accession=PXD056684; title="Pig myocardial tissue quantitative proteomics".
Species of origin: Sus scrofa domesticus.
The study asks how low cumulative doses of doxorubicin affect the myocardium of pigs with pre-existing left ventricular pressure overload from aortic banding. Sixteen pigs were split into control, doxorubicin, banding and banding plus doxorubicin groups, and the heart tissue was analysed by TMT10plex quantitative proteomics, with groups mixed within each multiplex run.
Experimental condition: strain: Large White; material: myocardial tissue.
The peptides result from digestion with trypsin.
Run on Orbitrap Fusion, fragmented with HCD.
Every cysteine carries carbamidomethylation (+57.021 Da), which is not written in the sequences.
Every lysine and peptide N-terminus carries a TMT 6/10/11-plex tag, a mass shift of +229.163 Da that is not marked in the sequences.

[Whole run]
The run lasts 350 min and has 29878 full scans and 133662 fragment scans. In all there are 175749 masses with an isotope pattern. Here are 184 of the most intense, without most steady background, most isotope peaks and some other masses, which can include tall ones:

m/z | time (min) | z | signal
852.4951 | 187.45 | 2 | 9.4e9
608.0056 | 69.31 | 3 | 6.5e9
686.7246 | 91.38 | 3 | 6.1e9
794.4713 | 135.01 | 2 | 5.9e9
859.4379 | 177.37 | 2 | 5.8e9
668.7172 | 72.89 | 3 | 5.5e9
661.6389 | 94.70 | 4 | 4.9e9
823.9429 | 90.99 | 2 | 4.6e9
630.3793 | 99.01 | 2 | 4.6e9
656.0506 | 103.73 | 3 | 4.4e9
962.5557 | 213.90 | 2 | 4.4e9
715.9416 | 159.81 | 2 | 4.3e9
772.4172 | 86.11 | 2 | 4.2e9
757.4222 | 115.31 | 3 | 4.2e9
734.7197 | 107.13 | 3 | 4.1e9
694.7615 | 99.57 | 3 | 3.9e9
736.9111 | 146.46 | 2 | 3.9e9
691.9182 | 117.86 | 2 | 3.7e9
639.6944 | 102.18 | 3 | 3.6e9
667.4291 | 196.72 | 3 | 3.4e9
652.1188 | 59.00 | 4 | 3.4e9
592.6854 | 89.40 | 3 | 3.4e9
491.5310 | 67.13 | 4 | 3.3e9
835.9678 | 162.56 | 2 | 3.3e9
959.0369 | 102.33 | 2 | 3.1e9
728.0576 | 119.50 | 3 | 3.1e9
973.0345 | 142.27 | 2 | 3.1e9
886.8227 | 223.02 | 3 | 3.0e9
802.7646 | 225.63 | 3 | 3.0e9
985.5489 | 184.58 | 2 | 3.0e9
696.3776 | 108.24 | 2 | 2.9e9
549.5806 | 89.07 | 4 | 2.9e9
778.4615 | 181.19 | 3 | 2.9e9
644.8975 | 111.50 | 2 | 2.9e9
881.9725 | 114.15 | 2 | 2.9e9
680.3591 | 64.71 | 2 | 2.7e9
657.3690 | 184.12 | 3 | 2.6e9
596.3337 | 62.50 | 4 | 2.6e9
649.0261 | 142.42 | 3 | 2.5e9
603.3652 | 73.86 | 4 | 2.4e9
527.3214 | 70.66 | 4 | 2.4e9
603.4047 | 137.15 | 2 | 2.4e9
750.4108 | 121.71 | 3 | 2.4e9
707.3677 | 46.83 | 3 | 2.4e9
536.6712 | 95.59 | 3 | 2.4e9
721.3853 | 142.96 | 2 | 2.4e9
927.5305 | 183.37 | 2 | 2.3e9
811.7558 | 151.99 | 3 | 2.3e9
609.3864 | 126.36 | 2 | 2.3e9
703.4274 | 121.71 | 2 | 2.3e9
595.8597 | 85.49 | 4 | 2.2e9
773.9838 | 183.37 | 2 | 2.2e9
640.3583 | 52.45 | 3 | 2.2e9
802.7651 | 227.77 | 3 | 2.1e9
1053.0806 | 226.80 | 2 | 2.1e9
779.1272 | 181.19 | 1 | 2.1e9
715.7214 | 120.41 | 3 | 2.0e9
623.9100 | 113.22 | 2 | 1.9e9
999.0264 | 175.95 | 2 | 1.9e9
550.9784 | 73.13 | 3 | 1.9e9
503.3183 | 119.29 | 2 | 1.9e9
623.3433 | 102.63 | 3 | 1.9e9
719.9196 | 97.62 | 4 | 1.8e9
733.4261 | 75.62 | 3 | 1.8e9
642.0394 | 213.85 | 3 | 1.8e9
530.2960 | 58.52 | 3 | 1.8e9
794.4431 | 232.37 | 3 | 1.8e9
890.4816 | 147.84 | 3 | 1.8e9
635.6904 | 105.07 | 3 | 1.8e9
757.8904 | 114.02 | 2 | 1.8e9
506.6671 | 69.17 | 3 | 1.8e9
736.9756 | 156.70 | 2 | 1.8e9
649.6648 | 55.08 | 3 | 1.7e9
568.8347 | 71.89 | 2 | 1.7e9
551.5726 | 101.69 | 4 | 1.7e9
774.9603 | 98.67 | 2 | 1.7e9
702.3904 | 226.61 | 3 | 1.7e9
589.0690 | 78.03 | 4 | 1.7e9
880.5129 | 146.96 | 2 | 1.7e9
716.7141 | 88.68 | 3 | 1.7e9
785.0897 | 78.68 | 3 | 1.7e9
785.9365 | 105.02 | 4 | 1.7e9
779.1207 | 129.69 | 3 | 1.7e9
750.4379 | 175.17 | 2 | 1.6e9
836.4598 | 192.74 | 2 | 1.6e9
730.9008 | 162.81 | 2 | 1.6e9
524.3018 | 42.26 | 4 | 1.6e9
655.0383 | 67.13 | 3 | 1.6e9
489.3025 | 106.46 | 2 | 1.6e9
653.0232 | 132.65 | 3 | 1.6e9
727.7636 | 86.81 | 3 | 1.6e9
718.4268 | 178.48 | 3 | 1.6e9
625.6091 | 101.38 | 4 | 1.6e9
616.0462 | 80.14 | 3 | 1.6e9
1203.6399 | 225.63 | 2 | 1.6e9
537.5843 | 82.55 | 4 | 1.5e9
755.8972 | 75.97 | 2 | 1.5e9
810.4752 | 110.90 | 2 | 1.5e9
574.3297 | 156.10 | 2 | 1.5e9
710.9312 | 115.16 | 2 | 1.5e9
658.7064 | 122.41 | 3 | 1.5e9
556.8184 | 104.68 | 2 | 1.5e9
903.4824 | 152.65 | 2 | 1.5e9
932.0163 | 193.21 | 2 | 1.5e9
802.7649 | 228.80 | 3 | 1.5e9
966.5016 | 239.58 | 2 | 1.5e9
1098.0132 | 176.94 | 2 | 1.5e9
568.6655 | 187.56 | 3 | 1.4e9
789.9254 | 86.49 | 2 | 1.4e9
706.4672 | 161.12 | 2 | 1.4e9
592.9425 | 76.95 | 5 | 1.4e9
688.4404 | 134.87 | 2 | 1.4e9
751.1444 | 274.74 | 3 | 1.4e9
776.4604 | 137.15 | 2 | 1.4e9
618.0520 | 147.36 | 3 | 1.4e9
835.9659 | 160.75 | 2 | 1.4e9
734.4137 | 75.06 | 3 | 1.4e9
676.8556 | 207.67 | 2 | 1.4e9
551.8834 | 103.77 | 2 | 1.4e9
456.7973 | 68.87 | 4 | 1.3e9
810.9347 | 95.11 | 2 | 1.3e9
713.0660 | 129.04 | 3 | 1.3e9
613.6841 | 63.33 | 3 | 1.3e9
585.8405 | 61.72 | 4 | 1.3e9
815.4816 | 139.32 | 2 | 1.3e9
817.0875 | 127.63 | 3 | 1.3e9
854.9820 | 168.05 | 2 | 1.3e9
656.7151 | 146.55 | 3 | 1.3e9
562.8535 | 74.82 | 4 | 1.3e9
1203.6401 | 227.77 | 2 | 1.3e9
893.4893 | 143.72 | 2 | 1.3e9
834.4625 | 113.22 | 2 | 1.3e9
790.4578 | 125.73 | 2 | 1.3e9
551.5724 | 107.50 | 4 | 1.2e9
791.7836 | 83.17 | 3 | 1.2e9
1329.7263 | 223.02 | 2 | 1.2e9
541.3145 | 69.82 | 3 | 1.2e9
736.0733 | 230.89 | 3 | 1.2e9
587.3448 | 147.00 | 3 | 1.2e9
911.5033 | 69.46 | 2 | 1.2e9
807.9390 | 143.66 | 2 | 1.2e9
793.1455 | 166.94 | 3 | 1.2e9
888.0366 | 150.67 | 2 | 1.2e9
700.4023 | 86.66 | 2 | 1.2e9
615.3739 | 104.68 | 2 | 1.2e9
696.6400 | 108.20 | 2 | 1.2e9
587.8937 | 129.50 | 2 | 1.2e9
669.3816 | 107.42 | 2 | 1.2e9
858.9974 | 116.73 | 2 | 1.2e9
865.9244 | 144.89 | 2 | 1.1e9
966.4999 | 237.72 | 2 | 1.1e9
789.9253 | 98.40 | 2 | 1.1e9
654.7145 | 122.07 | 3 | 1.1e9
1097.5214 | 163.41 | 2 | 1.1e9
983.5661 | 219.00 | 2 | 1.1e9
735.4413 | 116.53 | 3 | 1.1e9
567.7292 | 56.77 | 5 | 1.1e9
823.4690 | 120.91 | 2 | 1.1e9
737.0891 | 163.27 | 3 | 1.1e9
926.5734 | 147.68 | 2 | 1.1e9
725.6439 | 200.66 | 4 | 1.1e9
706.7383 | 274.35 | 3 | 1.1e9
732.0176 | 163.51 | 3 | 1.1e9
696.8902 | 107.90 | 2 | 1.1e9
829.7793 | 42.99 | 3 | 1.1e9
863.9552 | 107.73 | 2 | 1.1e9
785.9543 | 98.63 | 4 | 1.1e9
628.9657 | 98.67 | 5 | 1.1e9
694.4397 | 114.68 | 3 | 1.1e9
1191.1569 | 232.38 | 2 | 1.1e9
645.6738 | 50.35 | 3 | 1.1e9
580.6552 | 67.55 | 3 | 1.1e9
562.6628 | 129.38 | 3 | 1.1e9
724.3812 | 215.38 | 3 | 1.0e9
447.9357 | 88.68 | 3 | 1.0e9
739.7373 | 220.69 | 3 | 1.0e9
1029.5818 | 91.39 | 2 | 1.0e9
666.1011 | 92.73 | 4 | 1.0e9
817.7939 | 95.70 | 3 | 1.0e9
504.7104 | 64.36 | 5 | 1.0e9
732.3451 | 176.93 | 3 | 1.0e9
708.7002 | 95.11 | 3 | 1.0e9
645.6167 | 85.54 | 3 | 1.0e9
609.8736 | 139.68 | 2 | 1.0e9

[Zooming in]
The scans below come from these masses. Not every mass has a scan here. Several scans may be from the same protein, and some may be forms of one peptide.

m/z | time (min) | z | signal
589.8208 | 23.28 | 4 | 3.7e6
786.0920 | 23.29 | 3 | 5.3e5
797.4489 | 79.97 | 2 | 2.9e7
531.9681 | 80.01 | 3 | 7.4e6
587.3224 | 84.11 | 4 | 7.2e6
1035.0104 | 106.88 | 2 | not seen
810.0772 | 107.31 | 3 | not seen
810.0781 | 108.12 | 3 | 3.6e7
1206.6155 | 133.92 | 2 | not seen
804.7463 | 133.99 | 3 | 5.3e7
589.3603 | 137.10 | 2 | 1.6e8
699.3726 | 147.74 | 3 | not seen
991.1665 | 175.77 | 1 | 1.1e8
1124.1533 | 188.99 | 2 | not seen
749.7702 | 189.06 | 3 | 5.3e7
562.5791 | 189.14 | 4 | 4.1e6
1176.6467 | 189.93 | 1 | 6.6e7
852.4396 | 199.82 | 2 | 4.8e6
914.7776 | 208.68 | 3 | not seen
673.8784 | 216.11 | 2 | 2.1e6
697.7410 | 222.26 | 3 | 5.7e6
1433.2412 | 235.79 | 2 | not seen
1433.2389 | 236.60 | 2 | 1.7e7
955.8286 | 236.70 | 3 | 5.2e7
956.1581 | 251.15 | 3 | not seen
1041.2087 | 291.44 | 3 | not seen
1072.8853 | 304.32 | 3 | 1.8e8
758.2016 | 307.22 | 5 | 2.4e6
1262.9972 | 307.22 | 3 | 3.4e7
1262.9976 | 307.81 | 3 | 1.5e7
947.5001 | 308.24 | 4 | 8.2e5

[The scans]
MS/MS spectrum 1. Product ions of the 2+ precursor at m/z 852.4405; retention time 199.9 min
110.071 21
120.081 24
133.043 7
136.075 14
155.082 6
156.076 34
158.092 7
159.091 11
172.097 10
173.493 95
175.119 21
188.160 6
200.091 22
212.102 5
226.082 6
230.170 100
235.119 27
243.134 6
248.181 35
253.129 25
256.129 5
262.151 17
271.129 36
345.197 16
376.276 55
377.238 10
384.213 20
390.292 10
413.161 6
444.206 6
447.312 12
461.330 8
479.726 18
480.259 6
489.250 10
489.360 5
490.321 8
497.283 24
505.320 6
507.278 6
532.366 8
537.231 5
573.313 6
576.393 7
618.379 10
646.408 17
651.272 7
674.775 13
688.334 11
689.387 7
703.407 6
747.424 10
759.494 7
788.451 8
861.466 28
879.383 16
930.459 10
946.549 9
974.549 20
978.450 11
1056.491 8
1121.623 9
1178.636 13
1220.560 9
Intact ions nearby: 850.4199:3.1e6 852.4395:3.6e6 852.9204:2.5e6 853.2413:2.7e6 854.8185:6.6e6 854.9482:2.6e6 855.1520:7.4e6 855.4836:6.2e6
Assignments:
- y_1, 156.076
- y_2, 253.129
- y_3, 413.161
- b_1, 377.238
- b_2, 490.321
- b_3, 618.379
- b_4, 747.424
- b_5, 861.466
- b_6, 974.549
- b_7, 1121.623
- b_8, 1178.636
- y_2-H2O, 235.119
- a_6, 946.549
- imm(H), 110.071
- imm(F), 120.081
- imm(C(cam)), 133.043
- whole tag, 230.170
Interpretation: FIQENIFGICPH
Probability correct: 0.99
Other candidates: none in contention
Protein: Protein disulfide-isomerase (grp-58, E1CAJ5)

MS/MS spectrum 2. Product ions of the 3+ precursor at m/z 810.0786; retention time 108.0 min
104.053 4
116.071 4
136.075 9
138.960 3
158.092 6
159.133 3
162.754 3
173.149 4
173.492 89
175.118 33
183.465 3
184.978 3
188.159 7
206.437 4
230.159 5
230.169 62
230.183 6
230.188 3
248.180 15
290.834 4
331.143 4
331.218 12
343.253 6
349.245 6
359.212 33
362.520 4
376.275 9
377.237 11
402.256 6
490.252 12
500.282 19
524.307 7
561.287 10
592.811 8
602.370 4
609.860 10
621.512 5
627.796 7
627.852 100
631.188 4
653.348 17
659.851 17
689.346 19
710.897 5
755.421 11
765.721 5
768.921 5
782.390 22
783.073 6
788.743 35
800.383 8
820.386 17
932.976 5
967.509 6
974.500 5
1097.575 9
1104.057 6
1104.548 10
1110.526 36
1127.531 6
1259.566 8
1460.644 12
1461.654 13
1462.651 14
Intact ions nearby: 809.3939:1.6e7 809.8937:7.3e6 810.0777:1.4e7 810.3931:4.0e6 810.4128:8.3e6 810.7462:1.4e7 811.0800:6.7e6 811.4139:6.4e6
Assignments:
- y_1, 175.118
- y_9 2+, 659.851
- b_1, 377.237
- b_2, 524.307
- b_3, 653.348
- b_4, 782.390
- b_7, 1110.526
- b_12 2+, 932.976
- y_1-NH3, 158.092
- y_4-CH4SO, 500.282
- y_9-CH4SO 2+, 627.852
- a_1, 349.245
- precursor-CH4SO 3+, 788.743
- imm(M), 104.053
- whole tag, 230.169
Interpretation: FFEEVNDPAKNDM[Oxidation]LER
Probability correct: 0.90
Other candidates: none in contention
Protein: Very long-chain specific acyl-CoA dehydrogenase, mitochondrial (ACADVL, A0A0B8RTA8)

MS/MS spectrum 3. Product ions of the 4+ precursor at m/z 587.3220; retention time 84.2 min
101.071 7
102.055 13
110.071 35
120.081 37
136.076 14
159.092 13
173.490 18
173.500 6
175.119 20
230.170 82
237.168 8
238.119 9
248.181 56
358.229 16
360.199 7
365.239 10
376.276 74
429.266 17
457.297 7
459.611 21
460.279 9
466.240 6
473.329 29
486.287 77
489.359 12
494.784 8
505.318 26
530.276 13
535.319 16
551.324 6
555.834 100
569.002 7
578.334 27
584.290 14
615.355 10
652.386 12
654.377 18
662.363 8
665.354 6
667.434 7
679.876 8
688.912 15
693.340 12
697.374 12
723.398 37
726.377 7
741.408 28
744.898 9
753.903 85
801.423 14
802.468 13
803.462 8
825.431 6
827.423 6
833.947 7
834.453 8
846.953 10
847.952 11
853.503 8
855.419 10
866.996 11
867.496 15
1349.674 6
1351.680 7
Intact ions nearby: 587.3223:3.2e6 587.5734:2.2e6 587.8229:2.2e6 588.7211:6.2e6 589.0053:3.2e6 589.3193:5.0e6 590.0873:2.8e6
Assignments:
- y_1, 376.276
- y_2, 505.318
- y_3, 652.386
- y_10 2+, 753.903
- y_12 2+, 846.953
- b_1, 358.229
- b_2, 429.266
- b_3, 486.287
- b_5, 654.377
- b_6, 741.408
- b_14 2+, 847.952
- y_10-H2O 2+, 744.898
- b_6-H2O, 723.398
- int(PLRTEE), 726.377
- imm(Q), 101.071
- imm(E), 102.055
- imm(F), 120.081
- whole tag, 230.170
Interpretation: QAGPASVPLRTEEEFEK
Probability correct: 0.99
Other candidates: none in contention
Protein: Protein disulfide-isomerase (grp-58, E1CAJ5)
Looks chimeric with: KKMEGDLNEMEIQLSHANR, 5+, precursor 586.92. Ions: y_1 175.119, y_3 360.199, y_5 584.290, y_6 697.374, y_7 825.431

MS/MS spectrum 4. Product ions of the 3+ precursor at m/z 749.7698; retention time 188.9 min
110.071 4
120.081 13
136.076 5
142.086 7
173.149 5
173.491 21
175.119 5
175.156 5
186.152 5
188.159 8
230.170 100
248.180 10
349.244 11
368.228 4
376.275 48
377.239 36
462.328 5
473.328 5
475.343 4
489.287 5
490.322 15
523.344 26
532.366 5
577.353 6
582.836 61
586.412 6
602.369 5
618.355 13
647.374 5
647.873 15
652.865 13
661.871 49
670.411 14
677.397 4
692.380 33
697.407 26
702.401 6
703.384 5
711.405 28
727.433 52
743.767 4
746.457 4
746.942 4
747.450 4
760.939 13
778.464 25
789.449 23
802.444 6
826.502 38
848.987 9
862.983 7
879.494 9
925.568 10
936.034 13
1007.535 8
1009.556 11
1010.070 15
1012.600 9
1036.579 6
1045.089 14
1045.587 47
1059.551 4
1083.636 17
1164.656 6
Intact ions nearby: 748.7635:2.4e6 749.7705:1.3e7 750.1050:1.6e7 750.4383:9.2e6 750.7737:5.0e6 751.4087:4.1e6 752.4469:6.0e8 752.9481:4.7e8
Assignments:
- y_1, 376.275
- y_2, 523.344
- y_3, 670.411
- y_4, 727.433
- y_5, 826.502
- y_6, 925.568
- y_7, 1012.600
- y_8, 1083.636
- y_10 2+, 778.464
- y_12 2+, 879.494
- y_13 2+, 936.034
- b_1, 377.239
- b_2, 490.322
- b_3, 577.353
- b_4, 692.380
- b_6, 1164.656
- b_6 2+, 582.836
- b_7 2+, 618.355
- b_8 2+, 661.871
- b_9 2+, 711.405
- b_10 2+, 760.939
- b_11 2+, 789.449
- b_12 2+, 862.983
- b_8-H2O 2+, 652.865
- b_9-H2O 2+, 702.401
- a_1, 349.244
- a_2, 462.328
- precursor-H2O 3+, 743.767
- imm(F), 120.081
- whole tag, 230.170
Interpretation: FISDKDASVVGFFK
Probability correct: 0.99
Other candidates: none in contention
Protein: Protein disulfide-isomerase (grp-58, E1CAJ5)

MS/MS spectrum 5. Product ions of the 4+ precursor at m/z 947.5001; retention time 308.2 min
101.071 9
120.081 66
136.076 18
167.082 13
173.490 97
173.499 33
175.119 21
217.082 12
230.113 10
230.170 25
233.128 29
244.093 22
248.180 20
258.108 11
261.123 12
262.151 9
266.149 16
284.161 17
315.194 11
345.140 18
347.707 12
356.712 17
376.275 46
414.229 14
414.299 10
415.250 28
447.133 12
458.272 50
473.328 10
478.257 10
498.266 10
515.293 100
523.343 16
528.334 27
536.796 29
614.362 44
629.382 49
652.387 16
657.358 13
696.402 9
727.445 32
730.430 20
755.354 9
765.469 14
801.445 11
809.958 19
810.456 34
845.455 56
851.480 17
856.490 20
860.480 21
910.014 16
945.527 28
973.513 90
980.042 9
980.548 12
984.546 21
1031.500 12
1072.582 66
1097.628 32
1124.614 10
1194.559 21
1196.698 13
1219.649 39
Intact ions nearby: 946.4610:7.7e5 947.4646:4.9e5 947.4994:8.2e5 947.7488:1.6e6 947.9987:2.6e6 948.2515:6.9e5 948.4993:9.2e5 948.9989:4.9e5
Assignments:
- y_1, 175.119
- y_2, 262.151
- y_4, 458.272
- y_5, 515.293
- y_6, 614.362
- y_7, 727.445
- y_8, 856.490
- y_9, 984.546
- y_10, 1097.628
- y_11, 1196.698
- b_2, 415.250
- b_3, 528.334
- b_4, 629.382
- b_5, 730.430
- b_6, 845.455
- b_7, 973.513
- b_8, 1072.582
- b_9, 1219.649
- y_5-NH3, 498.266
- int(TD), 217.082
- int(QT), 230.113
- int(PY-CO), 233.128
- int(DQ), 244.093
- int(QE), 258.108
- int(PY), 261.123
- int(PSV-H2O), 266.149
- int(PSV), 284.161
- int(TDQ), 345.140
- int(PYPSVL), 657.358
- imm(Q), 101.071
- imm(F), 120.081
- imm(Y), 136.076
- whole tag, 230.170
Interpretation: GQLTTDQVFPYPSVLNEDQTQVLQELVGPVSR
Probability correct: 0.99
Other candidates: none in contention
Protein: Very long-chain specific acyl-CoA dehydrogenase, mitochondrial (ACADVL, A0A0B8RTA8)

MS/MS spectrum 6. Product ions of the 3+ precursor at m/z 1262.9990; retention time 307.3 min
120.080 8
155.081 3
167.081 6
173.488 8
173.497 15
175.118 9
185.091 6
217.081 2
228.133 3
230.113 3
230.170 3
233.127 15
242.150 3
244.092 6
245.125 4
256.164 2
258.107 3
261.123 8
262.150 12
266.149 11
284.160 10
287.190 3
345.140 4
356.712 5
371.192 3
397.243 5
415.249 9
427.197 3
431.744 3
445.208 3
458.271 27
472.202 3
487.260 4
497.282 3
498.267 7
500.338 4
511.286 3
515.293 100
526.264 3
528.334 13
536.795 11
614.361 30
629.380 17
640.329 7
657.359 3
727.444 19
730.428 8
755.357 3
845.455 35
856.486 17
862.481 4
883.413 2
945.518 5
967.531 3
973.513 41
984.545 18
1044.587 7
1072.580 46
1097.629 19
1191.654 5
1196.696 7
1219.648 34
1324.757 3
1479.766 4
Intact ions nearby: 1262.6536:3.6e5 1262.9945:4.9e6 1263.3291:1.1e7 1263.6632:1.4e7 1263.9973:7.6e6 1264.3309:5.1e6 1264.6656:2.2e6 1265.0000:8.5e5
The same neutral mass as scan 5, at another charge. Recurring here: that scan's y_4, y_5, y_6, y_7, y_8, y_9, y_10 and y_11.
Assignments:
- y_1, 175.118
- y_2, 262.150
- y_4, 458.271
- y_5, 515.293
- y_6, 614.361
- y_7, 727.444
- y_8, 856.486
- y_9, 984.545
- y_10, 1097.629
- y_11, 1196.696
- y_12, 1324.757
- b_1, 287.190
- b_2, 415.249
- b_3, 528.334
- b_4, 629.380
- b_5, 730.428
- b_6, 845.455
- b_7, 973.513
- b_8, 1072.580
- b_9, 1219.648
- b_11, 1479.766
- y_2-NH3, 245.125
- y_5-H2O, 497.282
- y_5-NH3, 498.267
- b_2-H2O, 397.243
- a_3, 500.338
- a_7, 945.518
- a_8, 1044.587
- a_9, 1191.654
- int(GP), 155.081
- int(PS-H2O), 167.081
- int(PS), 185.091
- int(TD), 217.081
- int(QV), 228.133
- int(QT), 230.113
- int(PY-CO), 233.127
- int(QL), 242.150
- int(DQ), 244.092
- int(QE), 258.107
- int(PY), 261.123
- int(PSV-H2O), 266.149
- int(PSV), 284.160
- int(TDQ), 345.140
- int(LQE), 371.192
- int(PYPS), 445.208
- int(LNED), 472.202
- int(PSVLN), 511.286
- int(PSVLNE), 640.329
- int(PYPSVL), 657.359
- imm(F), 120.080
- whole tag, 230.170
Interpretation: GQLTTDQVFPYPSVLNEDQTQVLQELVGPVSR
Probability correct: 0.99
Other candidates: none in contention
Protein: Very long-chain specific acyl-CoA dehydrogenase, mitochondrial (ACADVL, A0A0B8RTA8)

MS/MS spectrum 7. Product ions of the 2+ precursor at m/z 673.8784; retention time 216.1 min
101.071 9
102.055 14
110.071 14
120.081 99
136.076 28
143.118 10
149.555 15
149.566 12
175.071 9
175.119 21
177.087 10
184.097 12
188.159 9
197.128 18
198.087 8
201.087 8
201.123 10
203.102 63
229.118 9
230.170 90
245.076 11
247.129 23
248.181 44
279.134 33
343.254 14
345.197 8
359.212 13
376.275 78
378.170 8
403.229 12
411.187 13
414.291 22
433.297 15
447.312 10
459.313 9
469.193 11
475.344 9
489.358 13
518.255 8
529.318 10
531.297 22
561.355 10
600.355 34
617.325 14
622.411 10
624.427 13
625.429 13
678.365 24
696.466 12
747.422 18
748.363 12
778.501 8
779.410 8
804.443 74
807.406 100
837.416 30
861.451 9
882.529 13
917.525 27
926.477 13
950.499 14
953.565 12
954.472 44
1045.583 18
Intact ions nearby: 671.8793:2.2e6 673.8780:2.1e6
Assignments:
- y_2, 203.102
- b_1, 359.212
- b_3, 529.318
- b_4, 600.355
- b_5, 747.422
- b_6, 804.443
- b_7, 917.525
- b_8, 1045.583
- imm(Q), 101.071
- imm(E), 102.055
- imm(F), 120.081
- whole tag, 230.170
Interpretation: ELGAFGLQVPS
Probability correct: 0.99
Other candidates: none in contention
Protein: Very long-chain specific acyl-CoA dehydrogenase, mitochondrial (ACADVL, A0A0B8RTA8)

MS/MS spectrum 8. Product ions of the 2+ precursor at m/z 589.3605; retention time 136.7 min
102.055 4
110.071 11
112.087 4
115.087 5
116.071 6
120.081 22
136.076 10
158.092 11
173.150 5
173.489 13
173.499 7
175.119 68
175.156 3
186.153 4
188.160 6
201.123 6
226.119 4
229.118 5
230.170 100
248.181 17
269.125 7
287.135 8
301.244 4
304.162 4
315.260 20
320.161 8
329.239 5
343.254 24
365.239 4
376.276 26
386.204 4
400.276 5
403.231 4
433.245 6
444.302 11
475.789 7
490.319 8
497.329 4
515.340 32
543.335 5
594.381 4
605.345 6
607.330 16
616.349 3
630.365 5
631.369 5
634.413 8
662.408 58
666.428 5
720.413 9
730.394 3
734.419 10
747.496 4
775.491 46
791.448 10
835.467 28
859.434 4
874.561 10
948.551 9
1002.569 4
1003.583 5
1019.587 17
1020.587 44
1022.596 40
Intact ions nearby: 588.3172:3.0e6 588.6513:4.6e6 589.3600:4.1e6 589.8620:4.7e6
Assignments:
- y_1, 175.119
- y_2, 304.162
- y_3, 403.231
- y_6, 734.419
- y_7, 835.467
- b_1, 343.254
- b_2, 444.302
- b_3, 515.340
- b_4, 662.408
- b_5, 775.491
- b_6, 874.561
- y_1-NH3, 158.092
- y_2-NH3, 287.135
- y_3-NH3, 386.204
- b_3-H2O, 497.329
- a_1, 315.260
- a_4, 634.413
- a_5, 747.496
- int(VE-CO), 201.123
- int(VE), 229.118
- int(TAF), 320.161
- int(TAFL), 433.245
- imm(E), 102.055
- imm(R-NH3), 112.087
- imm(F), 120.081
- whole tag, 230.170
Interpretation: ITAFLVER
Probability correct: 0.65
Other candidates: ITAFIVER (0.30)
Protein: Very long-chain specific acyl-CoA dehydrogenase, mitochondrial (ACADVL, A0A0B8RTA8)

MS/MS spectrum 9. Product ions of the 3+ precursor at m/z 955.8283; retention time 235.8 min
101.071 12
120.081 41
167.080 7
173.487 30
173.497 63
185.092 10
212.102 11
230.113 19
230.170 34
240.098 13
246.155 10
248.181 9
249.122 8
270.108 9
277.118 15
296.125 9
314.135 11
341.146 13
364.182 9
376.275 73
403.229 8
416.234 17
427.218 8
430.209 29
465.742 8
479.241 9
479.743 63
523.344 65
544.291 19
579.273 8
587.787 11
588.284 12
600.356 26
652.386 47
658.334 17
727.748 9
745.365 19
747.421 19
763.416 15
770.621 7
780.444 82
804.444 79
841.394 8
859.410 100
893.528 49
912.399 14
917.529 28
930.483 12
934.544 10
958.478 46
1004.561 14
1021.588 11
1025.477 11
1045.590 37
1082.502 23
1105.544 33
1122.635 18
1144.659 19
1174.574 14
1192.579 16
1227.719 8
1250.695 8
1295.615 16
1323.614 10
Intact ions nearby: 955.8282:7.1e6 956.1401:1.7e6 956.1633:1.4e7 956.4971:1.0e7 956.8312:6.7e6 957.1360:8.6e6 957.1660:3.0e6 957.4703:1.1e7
Relative to scan 7, the neutral mass is about 1518.72 Da heavier. Recurring here: scan 7's b_4, b_5, b_6, b_7 and b_8.
Assignments:
- y_2, 246.155
- y_7, 912.399
- y_8, 1025.477
- y_9, 1082.502
- y_12, 1295.615
- b_4, 600.356
- b_5, 747.421
- b_6, 804.444
- b_7, 917.529
- b_8, 1045.590
- b_9, 1144.659
- int(PSE-H2O), 296.125
- int(PSE), 314.135
- int(PSEL), 427.218
- int(VGLC), 430.209
- imm(Q), 101.071
- imm(F), 120.081
- whole tag, 230.170
Interpretation: ELGAFGLQVPSELGGVGLCNTQYAR
Probability correct: 0.90
Other candidates: none in contention
Protein: Very long-chain specific acyl-CoA dehydrogenase, mitochondrial (ACADVL, A0A0B8RTA8)

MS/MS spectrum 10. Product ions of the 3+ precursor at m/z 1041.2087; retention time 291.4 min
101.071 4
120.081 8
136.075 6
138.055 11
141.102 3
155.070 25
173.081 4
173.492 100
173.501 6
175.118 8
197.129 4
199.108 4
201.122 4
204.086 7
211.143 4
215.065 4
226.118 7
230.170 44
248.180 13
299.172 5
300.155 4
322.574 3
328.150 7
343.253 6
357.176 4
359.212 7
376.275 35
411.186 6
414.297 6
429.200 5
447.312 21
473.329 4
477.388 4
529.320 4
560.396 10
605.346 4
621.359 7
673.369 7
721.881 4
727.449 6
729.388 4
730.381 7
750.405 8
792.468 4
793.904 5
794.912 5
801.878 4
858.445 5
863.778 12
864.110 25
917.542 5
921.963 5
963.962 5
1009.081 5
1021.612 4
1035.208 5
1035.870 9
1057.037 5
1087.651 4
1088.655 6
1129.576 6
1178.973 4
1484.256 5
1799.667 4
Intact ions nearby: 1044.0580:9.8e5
Assignments: no ion series assigned
Interpretation: unknown

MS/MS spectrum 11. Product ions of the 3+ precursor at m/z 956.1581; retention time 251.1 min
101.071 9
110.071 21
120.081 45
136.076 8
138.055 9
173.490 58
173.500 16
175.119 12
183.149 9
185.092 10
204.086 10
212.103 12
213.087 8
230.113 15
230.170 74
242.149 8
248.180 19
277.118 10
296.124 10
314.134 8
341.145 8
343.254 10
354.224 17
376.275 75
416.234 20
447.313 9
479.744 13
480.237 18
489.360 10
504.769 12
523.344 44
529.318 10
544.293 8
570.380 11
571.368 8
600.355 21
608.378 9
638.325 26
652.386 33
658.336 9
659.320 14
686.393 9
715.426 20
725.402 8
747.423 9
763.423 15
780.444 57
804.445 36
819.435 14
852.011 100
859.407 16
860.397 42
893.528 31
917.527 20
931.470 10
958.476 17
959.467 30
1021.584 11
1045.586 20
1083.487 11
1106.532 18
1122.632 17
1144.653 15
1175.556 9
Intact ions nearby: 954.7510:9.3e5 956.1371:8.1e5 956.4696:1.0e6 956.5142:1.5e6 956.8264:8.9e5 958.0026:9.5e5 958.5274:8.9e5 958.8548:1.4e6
Against scan 9, this peptide measures about 0.99 Da heavier. Recurring here: that scan's b_4, b_5, b_6, b_7, b_8 and b_9. Moved by the same mass: that scan's y_9 to 1083.487.
Assignments:
- y_1, 175.119
- y_5, 638.325
- y_9, 1083.487
- b_3, 529.318
- b_4, 600.355
- b_5, 747.423
- b_6, 804.445
- b_7, 917.527
- b_8, 1045.586
- b_9, 1144.653
- imm(Q), 101.071
- imm(F), 120.081
- imm(Y), 136.076
- whole tag, 230.170
Interpretation: ELGAFGLQVPSELGGVGLCN[Deamidated]TQYAR
Probability correct: 0.85
Other candidates: none in contention
Protein: Very long-chain specific acyl-CoA dehydrogenase, mitochondrial (ACADVL, A0A0B8RTA8)

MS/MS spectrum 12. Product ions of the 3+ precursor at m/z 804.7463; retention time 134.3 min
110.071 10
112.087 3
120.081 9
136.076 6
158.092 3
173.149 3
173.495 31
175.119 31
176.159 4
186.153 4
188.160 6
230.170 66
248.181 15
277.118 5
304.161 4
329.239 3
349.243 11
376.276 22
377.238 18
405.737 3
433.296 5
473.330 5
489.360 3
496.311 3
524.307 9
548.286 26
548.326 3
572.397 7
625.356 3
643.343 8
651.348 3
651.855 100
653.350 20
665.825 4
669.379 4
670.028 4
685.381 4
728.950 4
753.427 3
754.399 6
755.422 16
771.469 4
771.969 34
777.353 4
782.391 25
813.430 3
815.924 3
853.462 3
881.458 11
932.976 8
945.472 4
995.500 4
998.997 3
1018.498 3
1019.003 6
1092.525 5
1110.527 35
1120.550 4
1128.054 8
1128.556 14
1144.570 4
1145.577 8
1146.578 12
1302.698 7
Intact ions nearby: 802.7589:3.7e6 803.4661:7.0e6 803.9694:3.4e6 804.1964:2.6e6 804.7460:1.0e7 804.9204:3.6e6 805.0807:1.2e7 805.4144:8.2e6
Relative to scan 2, this peptide measures about 16.00 Da lighter. The peaks in common include scan 2's b_1, b_2, b_3, b_4, b_7, b_12 2+ and y_1. Shifted by that mass, divided by the ion's charge: scan 2's y_9 2+ to 651.855.
Assignments:
- y_1, 175.119
- y_2, 304.161
- y_4, 548.286
- y_6, 777.353
- y_9, 1302.698
- y_9 2+, 651.855
- y_12 2+, 815.924
- y_15 2+, 1018.498
- b_1, 377.238
- b_2, 524.307
- b_3, 653.350
- b_4, 782.391
- b_5, 881.458
- b_6, 995.500
- b_7, 1110.527
- b_12 2+, 932.976
- y_1-NH3, 158.092
- y_9-NH3 2+, 643.343
- b_7-H2O, 1092.525
- a_1, 349.243
- a_2, 496.311
- a_3, 625.356
- a_4, 754.399
- a_5, 853.462
- int(FE), 277.118
- int(PAKND), 755.422
- imm(R-NH3), 112.087
- imm(F), 120.081
- whole tag, 230.170
- y_15 2+ isotope, 1019.003
Interpretation: FFEEVNDPAKNDMLER
Probability correct: 0.99
Other candidates: none in contention
Protein: Very long-chain specific acyl-CoA dehydrogenase, mitochondrial (ACADVL, A0A0B8RTA8)

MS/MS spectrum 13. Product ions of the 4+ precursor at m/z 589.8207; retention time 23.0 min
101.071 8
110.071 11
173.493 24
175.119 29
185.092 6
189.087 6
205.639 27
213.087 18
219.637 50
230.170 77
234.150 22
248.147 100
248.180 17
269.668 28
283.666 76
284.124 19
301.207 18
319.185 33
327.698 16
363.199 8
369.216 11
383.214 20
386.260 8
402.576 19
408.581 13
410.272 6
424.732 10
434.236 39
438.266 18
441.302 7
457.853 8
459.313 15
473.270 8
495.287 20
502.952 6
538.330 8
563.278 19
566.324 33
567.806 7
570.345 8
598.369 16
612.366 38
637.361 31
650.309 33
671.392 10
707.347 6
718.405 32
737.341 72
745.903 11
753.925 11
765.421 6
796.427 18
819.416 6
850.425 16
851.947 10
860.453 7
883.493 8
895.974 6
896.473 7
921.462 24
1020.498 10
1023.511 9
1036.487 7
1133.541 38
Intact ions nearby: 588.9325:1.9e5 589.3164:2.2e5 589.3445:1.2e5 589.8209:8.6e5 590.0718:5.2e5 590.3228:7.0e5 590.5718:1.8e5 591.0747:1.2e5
Assignments:
- y_1, 175.119
- y_3, 363.199
- y_4, 434.236
- y_5, 563.278
- y_6, 650.309
- y_7, 737.341
- y_8, 850.425
- y_9, 921.462
- y_10, 1036.487
- y_11, 1133.541
- y_12 2+, 745.903
- y_13 2+, 796.427
- y_14 2+, 860.453
- y_15 2+, 895.974
- b_1, 301.207
- b_2, 438.266
- b_2 2+, 219.637
- b_3, 495.287
- b_3 2+, 248.147
- b_4, 566.324
- b_4 2+, 283.666
- b_5, 637.361
- b_5 2+, 319.185
- b_6, 765.421
- b_6 2+, 383.214
- b_8 2+, 612.366
- b_8 3+, 408.581
- b_10 2+, 718.405
- b_11 2+, 753.925
- b_11 3+, 502.952
- y_14-NH3 2+, 851.947
- b_7-H2O 2+, 424.732
- a_2, 410.272
- a_4, 538.330
- int(PD-CO), 185.092
- int(ST), 189.087
- int(PD), 213.087
- int(PDA), 284.124
- int(TK-H2O), 441.302
- int(TK), 459.313
- int(KPD), 570.345
- int(TKPD), 671.392
- imm(Q), 101.071
- imm(H), 110.071
- whole tag, 230.170
- y_15 2+ isotope, 896.473
Interpretation: AHGAAQTKPDALSSEASTR
Probability correct: 0.99
Other candidates: none in contention
Protein: Very long-chain specific acyl-CoA dehydrogenase, mitochondrial (ACADVL, A0A0B8RTA8)

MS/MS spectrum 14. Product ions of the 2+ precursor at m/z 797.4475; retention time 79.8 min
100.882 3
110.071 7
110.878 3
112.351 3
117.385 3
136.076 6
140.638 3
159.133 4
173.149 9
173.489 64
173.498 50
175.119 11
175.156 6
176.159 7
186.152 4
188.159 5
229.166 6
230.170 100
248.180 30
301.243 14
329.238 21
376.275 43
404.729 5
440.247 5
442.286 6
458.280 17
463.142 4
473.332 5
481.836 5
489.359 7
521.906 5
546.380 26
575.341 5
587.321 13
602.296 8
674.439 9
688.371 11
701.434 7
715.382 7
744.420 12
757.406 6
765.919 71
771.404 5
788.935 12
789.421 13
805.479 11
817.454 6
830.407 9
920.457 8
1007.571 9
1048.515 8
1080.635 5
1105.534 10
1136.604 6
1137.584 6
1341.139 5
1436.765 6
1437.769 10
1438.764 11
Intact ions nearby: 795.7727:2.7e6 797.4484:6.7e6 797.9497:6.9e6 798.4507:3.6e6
Assignments:
- y_1, 376.275
- y_2, 489.359
- y_3, 546.380
- y_4, 674.439
- y_5, 805.479
- y_7, 1007.571
- b_1, 329.238
- b_2, 458.280
- b_3, 587.321
- b_4, 688.371
- b_5, 789.421
- b_6, 920.457
- b_7, 1048.515
- b_8, 1105.534
- b_5-H2O, 771.404
- a_1, 301.243
- precursor-NH3 2+, 788.935
- whole tag, 230.170
Interpretation: VEETTMQGLK
Probability correct: 0.99
Other candidates: none in contention
Protein: Very long-chain specific acyl-CoA dehydrogenase, mitochondrial (ACADVL, A0A0B8RTA8)

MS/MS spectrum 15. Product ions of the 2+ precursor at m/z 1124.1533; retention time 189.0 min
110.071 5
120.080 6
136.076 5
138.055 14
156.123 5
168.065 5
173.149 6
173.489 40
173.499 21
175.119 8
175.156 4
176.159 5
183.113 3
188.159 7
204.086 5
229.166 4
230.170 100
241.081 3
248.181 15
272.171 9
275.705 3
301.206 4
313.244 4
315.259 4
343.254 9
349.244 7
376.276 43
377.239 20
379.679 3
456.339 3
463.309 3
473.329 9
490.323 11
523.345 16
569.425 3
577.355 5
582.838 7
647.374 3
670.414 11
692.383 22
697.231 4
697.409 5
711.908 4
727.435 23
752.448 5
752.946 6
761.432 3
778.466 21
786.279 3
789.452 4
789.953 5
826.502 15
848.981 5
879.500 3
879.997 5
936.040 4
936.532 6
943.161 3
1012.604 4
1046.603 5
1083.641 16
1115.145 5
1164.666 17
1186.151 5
Same neutral mass as scan 4, in a different charge state and at about the same time. Shared peaks include that scan's y_3, y_4, y_5, y_7, y_8, y_10 2+, y_12 2+ and y_13 2+.
Assignments:
- y_1, 376.276
- y_2, 523.345
- y_3, 670.414
- y_4, 727.435
- y_5, 826.502
- y_7, 1012.604
- y_8, 1083.641
- y_10 2+, 778.466
- y_12 2+, 879.500
- y_13 2+, 936.040
- b_1, 377.239
- b_2, 490.323
- b_3, 577.355
- b_4, 692.383
- b_6, 1164.666
- b_11 2+, 789.452
- a_1, 349.244
- precursor-H2O 2+, 1115.145
- imm(F), 120.080
- whole tag, 230.170
- b_11 2+ isotope, 789.953
- y_12 2+ isotope, 879.997
Interpretation: FISDKDASVVGFFK
Probability correct: 0.99
Other candidates: none in contention
Protein: Protein disulfide-isomerase (grp-58, E1CAJ5)

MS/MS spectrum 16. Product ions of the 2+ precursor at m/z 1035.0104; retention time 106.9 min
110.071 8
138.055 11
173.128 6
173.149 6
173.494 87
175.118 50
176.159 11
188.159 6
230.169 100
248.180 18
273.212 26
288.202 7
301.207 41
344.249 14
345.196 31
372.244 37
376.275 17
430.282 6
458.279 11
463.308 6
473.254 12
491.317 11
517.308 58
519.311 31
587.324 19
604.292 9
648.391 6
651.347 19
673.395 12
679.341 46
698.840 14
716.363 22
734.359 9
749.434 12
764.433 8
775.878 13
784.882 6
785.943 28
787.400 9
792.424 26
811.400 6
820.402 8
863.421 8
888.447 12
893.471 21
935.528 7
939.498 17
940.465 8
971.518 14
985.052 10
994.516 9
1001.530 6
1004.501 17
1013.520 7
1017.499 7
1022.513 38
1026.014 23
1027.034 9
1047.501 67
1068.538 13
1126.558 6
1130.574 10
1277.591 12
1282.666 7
Assignments:
- y_1, 175.118
- y_2, 288.202
- y_5, 517.308
- y_9, 863.421
- y_11, 1047.501
- y_13, 1277.591
- b_1, 301.207
- b_2, 372.244
- b_3, 519.311
- b_4, 679.341
- b_5, 792.424
- b_6, 893.471
- b_7, 1022.513
- b_7-H2O, 1004.501
- a_1, 273.212
- a_2, 344.249
- a_3, 491.317
- a_4, 651.347
- a_5, 764.433
- a_7, 994.516
- whole tag, 230.169
Interpretation: AAFCLTEPSSGSDAASIR
Probability correct: 0.99
Other candidates: none in contention
Protein: Very long-chain specific acyl-CoA dehydrogenase, mitochondrial (ACADVL, A0A0B8RTA8)

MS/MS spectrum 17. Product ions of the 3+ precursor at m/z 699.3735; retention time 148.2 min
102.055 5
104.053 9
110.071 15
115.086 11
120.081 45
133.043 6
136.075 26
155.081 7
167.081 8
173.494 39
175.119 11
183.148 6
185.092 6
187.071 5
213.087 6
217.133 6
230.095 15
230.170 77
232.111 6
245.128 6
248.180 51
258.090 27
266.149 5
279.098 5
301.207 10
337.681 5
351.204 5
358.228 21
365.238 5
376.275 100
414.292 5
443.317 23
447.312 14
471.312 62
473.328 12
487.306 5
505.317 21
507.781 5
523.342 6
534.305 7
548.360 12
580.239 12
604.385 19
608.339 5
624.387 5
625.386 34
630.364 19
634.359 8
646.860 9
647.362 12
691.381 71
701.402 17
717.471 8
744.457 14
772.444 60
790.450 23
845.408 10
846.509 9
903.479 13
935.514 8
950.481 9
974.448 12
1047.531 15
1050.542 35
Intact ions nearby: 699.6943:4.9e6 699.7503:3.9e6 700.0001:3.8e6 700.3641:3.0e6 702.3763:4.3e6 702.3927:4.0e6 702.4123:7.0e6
Assignments: no ion series assigned
Interpretation: unknown
Seems to contain ions of: AGLPGFYDPCVGEEK, 3+, precursor 699.70. Ions: b_2 358.228, y_1 376.275, b_3 471.312, y_2 505.317, b_5 625.386, y_3 634.359, y_4 691.381, y_5 790.450, b_7 935.514, y_6 950.481, y_7 1047.531, b_8 1050.542

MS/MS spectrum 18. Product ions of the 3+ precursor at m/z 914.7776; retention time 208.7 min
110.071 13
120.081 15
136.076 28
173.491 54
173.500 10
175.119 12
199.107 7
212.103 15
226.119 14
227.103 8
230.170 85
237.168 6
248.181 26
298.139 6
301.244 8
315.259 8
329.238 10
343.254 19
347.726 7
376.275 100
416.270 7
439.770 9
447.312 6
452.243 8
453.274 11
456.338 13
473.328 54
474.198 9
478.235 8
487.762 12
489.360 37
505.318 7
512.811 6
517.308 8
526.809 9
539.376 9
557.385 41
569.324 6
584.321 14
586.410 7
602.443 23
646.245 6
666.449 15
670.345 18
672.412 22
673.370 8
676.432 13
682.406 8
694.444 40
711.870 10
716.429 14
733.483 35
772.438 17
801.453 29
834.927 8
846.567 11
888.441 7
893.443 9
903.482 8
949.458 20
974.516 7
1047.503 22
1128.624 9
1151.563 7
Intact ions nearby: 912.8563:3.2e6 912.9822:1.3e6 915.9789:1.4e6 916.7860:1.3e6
Relative to scan 16, this peptide measures about 673.30 Da heavier. Shared peaks include scan 16's y_1, y_5 and y_11. Moved by the same mass: scan 16's b_1 to 974.516 (b_8 here).
Assignments:
- y_1, 175.119
- y_5, 517.308
- y_11, 1047.503
- b_1, 329.238
- b_5, 673.370
- b_6, 772.438
- b_7, 903.482
- b_8, 974.516
- a_1, 301.244
- imm(F), 120.081
- whole tag, 230.170
Interpretation: VASGEVMAAFCLTEPSSGSDAASIR
Probability correct: 0.90
Other candidates: none in contention
Protein: Very long-chain specific acyl-CoA dehydrogenase, mitochondrial (ACADVL, A0A0B8RTA8)

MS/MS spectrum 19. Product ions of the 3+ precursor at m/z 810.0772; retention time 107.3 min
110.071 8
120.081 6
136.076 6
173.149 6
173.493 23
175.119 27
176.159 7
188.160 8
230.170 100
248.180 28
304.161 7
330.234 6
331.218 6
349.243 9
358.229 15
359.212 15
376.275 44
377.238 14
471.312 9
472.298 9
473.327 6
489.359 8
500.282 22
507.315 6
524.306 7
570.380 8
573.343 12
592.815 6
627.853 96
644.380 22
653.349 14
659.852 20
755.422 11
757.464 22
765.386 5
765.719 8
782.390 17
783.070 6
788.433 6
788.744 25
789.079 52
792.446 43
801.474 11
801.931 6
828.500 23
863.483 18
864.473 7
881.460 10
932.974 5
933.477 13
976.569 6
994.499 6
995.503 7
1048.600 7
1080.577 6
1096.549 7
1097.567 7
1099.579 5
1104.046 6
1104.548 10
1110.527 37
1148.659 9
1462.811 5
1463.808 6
Same precursor as scan 2. Recurring here: that scan's b_1, b_2, b_3, b_4, b_7, b_12 2+, y_1 and y_9 2+.
Assignments:
- y_1, 175.119
- y_2, 304.161
- y_9 2+, 659.852
- b_1, 377.238
- b_2, 524.306
- b_3, 653.349
- b_4, 782.390
- b_5, 881.460
- b_6, 995.503
- b_7, 1110.527
- b_12 2+, 932.974
- y_4-CH4SO, 500.282
- y_9-CH4SO 2+, 627.853
- y_11-H2O 2+, 765.386
- a_1, 349.243
- precursor-CH4SO 3+, 788.744
- imm(F), 120.081
- whole tag, 230.170
- precursor-CH4SO 3+ isotope, 789.079
Interpretation: FFEEVNDPAKNDM[Oxidation]LER
Probability correct: 0.99
Other candidates: none in contention
Protein: Very long-chain specific acyl-CoA dehydrogenase, mitochondrial (ACADVL, A0A0B8RTA8)
Looks chimeric with: EITALAPSTMK, 2+, precursor 810.47. Ions: y_1 376.275, b_2 472.298, y_2 507.315, b_3 573.343, b_4 644.380, b_5 757.464, y_5 792.446, b_6 828.500, y_6 863.483, y_7 976.569, y_9 1148.659

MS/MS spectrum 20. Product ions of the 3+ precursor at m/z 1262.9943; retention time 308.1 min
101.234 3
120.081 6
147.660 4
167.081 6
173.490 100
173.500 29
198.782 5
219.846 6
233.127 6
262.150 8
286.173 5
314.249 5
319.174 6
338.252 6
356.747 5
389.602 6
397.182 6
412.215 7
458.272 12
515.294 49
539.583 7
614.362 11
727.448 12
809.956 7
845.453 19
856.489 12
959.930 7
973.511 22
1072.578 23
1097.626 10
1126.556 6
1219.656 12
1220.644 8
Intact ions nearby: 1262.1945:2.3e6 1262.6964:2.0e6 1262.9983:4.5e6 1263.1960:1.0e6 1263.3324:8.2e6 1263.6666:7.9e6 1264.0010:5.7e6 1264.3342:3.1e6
The same neutral mass as scan 5, at another charge and at about the same time. Recurring here: scan 5's b_9, y_2, y_4, y_5, y_6, y_7, y_8 and y_10.
Assignments:
- y_2, 262.150
- y_4, 458.272
- y_5, 515.294
- y_6, 614.362
- y_7, 727.448
- y_8, 856.489
- y_10, 1097.626
- b_6, 845.453
- b_7, 973.511
- b_8, 1072.578
- b_9, 1219.656
- imm(F), 120.081
Interpretation: GQLTTDQVFPYPSVLNEDQTQVLQELVGPVSR
Probability correct: 0.90
Other candidates: none in contention
Protein: Very long-chain specific acyl-CoA dehydrogenase, mitochondrial (ACADVL, A0A0B8RTA8)

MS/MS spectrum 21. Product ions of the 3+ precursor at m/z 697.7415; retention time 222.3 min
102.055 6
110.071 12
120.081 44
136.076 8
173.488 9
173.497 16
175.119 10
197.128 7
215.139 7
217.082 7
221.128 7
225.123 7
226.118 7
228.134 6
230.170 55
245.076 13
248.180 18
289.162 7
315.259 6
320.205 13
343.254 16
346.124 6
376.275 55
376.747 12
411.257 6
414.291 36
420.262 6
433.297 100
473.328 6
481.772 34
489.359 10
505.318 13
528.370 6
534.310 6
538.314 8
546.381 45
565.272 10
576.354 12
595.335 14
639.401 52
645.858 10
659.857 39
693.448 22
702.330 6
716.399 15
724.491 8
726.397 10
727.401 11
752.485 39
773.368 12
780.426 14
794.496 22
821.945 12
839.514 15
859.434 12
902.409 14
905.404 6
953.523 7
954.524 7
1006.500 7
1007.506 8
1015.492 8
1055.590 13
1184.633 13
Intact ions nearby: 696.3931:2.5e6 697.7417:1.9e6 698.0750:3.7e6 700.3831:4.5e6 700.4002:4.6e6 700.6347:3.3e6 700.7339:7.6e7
Assignments:
- y_1, 376.275
- y_2, 433.297
- y_3, 546.381
- y_4, 693.448
- y_5, 794.496
- b_1, 343.254
- b_2, 414.291
- b_4, 639.401
- b_5, 752.485
- b_6, 839.514
- b_8, 1055.590
- b_9, 1184.633
- y_3-H2O, 528.370
- a_1, 315.259
- a_5, 724.491
- int(LT-H2O), 197.128
- int(LT), 215.139
- int(TD), 217.082
- int(PQ), 226.118
- int(DE), 245.076
- int(TDE), 346.124
- imm(E), 102.055
- imm(F), 120.081
- whole tag, 230.170
Interpretation: IAPQLSTDELTFLGK
Probability correct: 0.99
Other candidates: none in contention
Protein: Afamin (A0A8D1VCX2)
Looks chimeric with: MEKDLNELQTLIEAHFENR, 4+, precursor 697.87. Ions: y_1 175.119, y_2 289.162, y_4 565.272, y_5 702.330, y_6 773.368, y_7 902.409, y_8 1015.492

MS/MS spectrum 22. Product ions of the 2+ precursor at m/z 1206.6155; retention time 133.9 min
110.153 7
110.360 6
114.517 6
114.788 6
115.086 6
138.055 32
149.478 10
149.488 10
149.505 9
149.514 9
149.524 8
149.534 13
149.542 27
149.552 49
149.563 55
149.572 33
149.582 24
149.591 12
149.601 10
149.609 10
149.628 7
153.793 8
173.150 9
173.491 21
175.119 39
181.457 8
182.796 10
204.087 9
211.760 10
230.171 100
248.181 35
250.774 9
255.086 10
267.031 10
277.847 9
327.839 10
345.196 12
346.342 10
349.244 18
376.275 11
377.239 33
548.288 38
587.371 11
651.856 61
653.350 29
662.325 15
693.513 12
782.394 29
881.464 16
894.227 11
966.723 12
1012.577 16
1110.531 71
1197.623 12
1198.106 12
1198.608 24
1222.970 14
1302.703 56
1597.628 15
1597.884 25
Same neutral mass as scan 12, in a different charge state and at about the same time. Recurring here: that scan's b_3, b_4, b_5, b_7, y_1, y_4, y_9 and y_9 2+.
Assignments:
- y_1, 175.119
- y_4, 548.288
- y_9, 1302.703
- y_9 2+, 651.856
- b_1, 377.239
- b_3, 653.350
- b_4, 782.394
- b_5, 881.464
- b_7, 1110.531
- a_1, 349.244
- precursor-H2O 2+, 1197.623
- precursor-NH3 2+, 1198.106
- whole tag, 230.171
- precursor-NH3 2+ isotope, 1198.608
Interpretation: FFEEVNDPAKNDMLER
Probability correct: 0.90
Other candidates: none in contention
Protein: Very long-chain specific acyl-CoA dehydrogenase, mitochondrial (ACADVL, A0A0B8RTA8)

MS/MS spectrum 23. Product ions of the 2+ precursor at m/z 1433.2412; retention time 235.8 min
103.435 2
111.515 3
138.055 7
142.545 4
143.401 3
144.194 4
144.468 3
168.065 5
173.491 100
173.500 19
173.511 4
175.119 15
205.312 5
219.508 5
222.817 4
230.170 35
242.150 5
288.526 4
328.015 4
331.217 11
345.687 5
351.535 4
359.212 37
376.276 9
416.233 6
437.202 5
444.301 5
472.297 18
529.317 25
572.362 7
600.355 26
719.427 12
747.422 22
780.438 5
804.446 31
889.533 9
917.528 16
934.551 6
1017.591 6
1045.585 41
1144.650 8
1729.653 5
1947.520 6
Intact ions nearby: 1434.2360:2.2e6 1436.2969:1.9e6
Same neutral mass as scan 9, at another charge and at about the same time. Shared peaks include scan 9's b_4, b_5, b_6, b_7, b_8 and b_9.
Assignments:
- y_1, 175.119
- b_1, 359.212
- b_2, 472.297
- b_3, 529.317
- b_4, 600.355
- b_5, 747.422
- b_6, 804.446
- b_7, 917.528
- b_8, 1045.585
- b_9, 1144.650
- a_1, 331.217
- a_2, 444.301
- a_4, 572.362
- a_5, 719.427
- a_7, 889.533
- a_8, 1017.591
- int(LQ), 242.150
- whole tag, 230.170
Interpretation: ELGAFGLQVPSELGGVGLCNTQYAR
Probability correct: 0.90
Other candidates: none in contention
Protein: Very long-chain specific acyl-CoA dehydrogenase, mitochondrial (ACADVL, A0A0B8RTA8)

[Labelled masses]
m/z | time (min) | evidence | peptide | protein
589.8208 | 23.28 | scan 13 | AHGAAQTKPDALSSEASTR | ACADVL
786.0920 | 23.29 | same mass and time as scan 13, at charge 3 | AHGAAQTKPDALSSEASTR | ACADVL
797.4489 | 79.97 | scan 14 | VEETTMQGLK | ACADVL
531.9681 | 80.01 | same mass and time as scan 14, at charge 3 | VEETTMQGLK | ACADVL
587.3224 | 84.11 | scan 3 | QAGPASVPLRTEEEFEK | grp-58
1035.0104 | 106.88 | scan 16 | AAFCLTEPSSGSDAASIR | ACADVL
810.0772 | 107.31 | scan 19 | FFEEVNDPAKNDM[Oxidation]LER | ACADVL
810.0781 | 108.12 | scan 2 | FFEEVNDPAKNDM[Oxidation]LER | ACADVL
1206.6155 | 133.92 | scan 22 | FFEEVNDPAKNDMLER | ACADVL
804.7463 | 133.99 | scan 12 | FFEEVNDPAKNDMLER | ACADVL
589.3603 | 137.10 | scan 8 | ITAFLVER (I or L uncertain) | ACADVL
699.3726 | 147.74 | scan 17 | no label | -
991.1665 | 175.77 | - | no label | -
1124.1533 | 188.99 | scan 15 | FISDKDASVVGFFK | grp-58
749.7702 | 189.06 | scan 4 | FISDKDASVVGFFK | grp-58
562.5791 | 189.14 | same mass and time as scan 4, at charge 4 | FISDKDASVVGFFK | grp-58
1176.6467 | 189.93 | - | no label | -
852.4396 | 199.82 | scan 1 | FIQENIFGICPH | grp-58
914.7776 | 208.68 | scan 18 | VASGEVMAAFCLTEPSSGSDAASIR | ACADVL
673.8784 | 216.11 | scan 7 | ELGAFGLQVPS | ACADVL
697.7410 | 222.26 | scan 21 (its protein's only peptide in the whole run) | IAPQLSTDELTFLGK | Afamin (A0A8D1VCX2) (rests on one peptide)
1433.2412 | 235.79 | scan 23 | ELGAFGLQVPSELGGVGLCNTQYAR | ACADVL
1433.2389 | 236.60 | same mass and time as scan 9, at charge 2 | ELGAFGLQVPSELGGVGLCNTQYAR | ACADVL
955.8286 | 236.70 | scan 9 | ELGAFGLQVPSELGGVGLCNTQYAR | ACADVL
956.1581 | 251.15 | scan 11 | ELGAFGLQVPSELGGVGLCN[Deamidated]TQYAR | ACADVL
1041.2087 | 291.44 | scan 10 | no label | -
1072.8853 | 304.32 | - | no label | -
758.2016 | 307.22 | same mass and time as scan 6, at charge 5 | GQLTTDQVFPYPSVLNEDQTQVLQELVGPVSR | ACADVL
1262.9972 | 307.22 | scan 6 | GQLTTDQVFPYPSVLNEDQTQVLQELVGPVSR | ACADVL
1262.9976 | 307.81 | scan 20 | GQLTTDQVFPYPSVLNEDQTQVLQELVGPVSR | ACADVL
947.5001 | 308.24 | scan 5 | GQLTTDQVFPYPSVLNEDQTQVLQELVGPVSR | ACADVL

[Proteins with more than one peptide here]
- Scans 1, 3, 4 and 15: 3 peptides of Protein disulfide-isomerase (grp-58, E1CAJ5). These scans cover residues 131-161 and 235-246 of its 505 residues.
- Scans 2, 5, 6, 7, 8, 9, 11, 12, 13, 14, 16, 18, 19, 20, 22 and 23: 9 peptides of Very long-chain specific acyl-CoA dehydrogenase, mitochondrial (ACADVL, A0A0B8RTA8). These scans cover residues 41-59, 77-159, 202-226 and 276-283 of its 652 residues.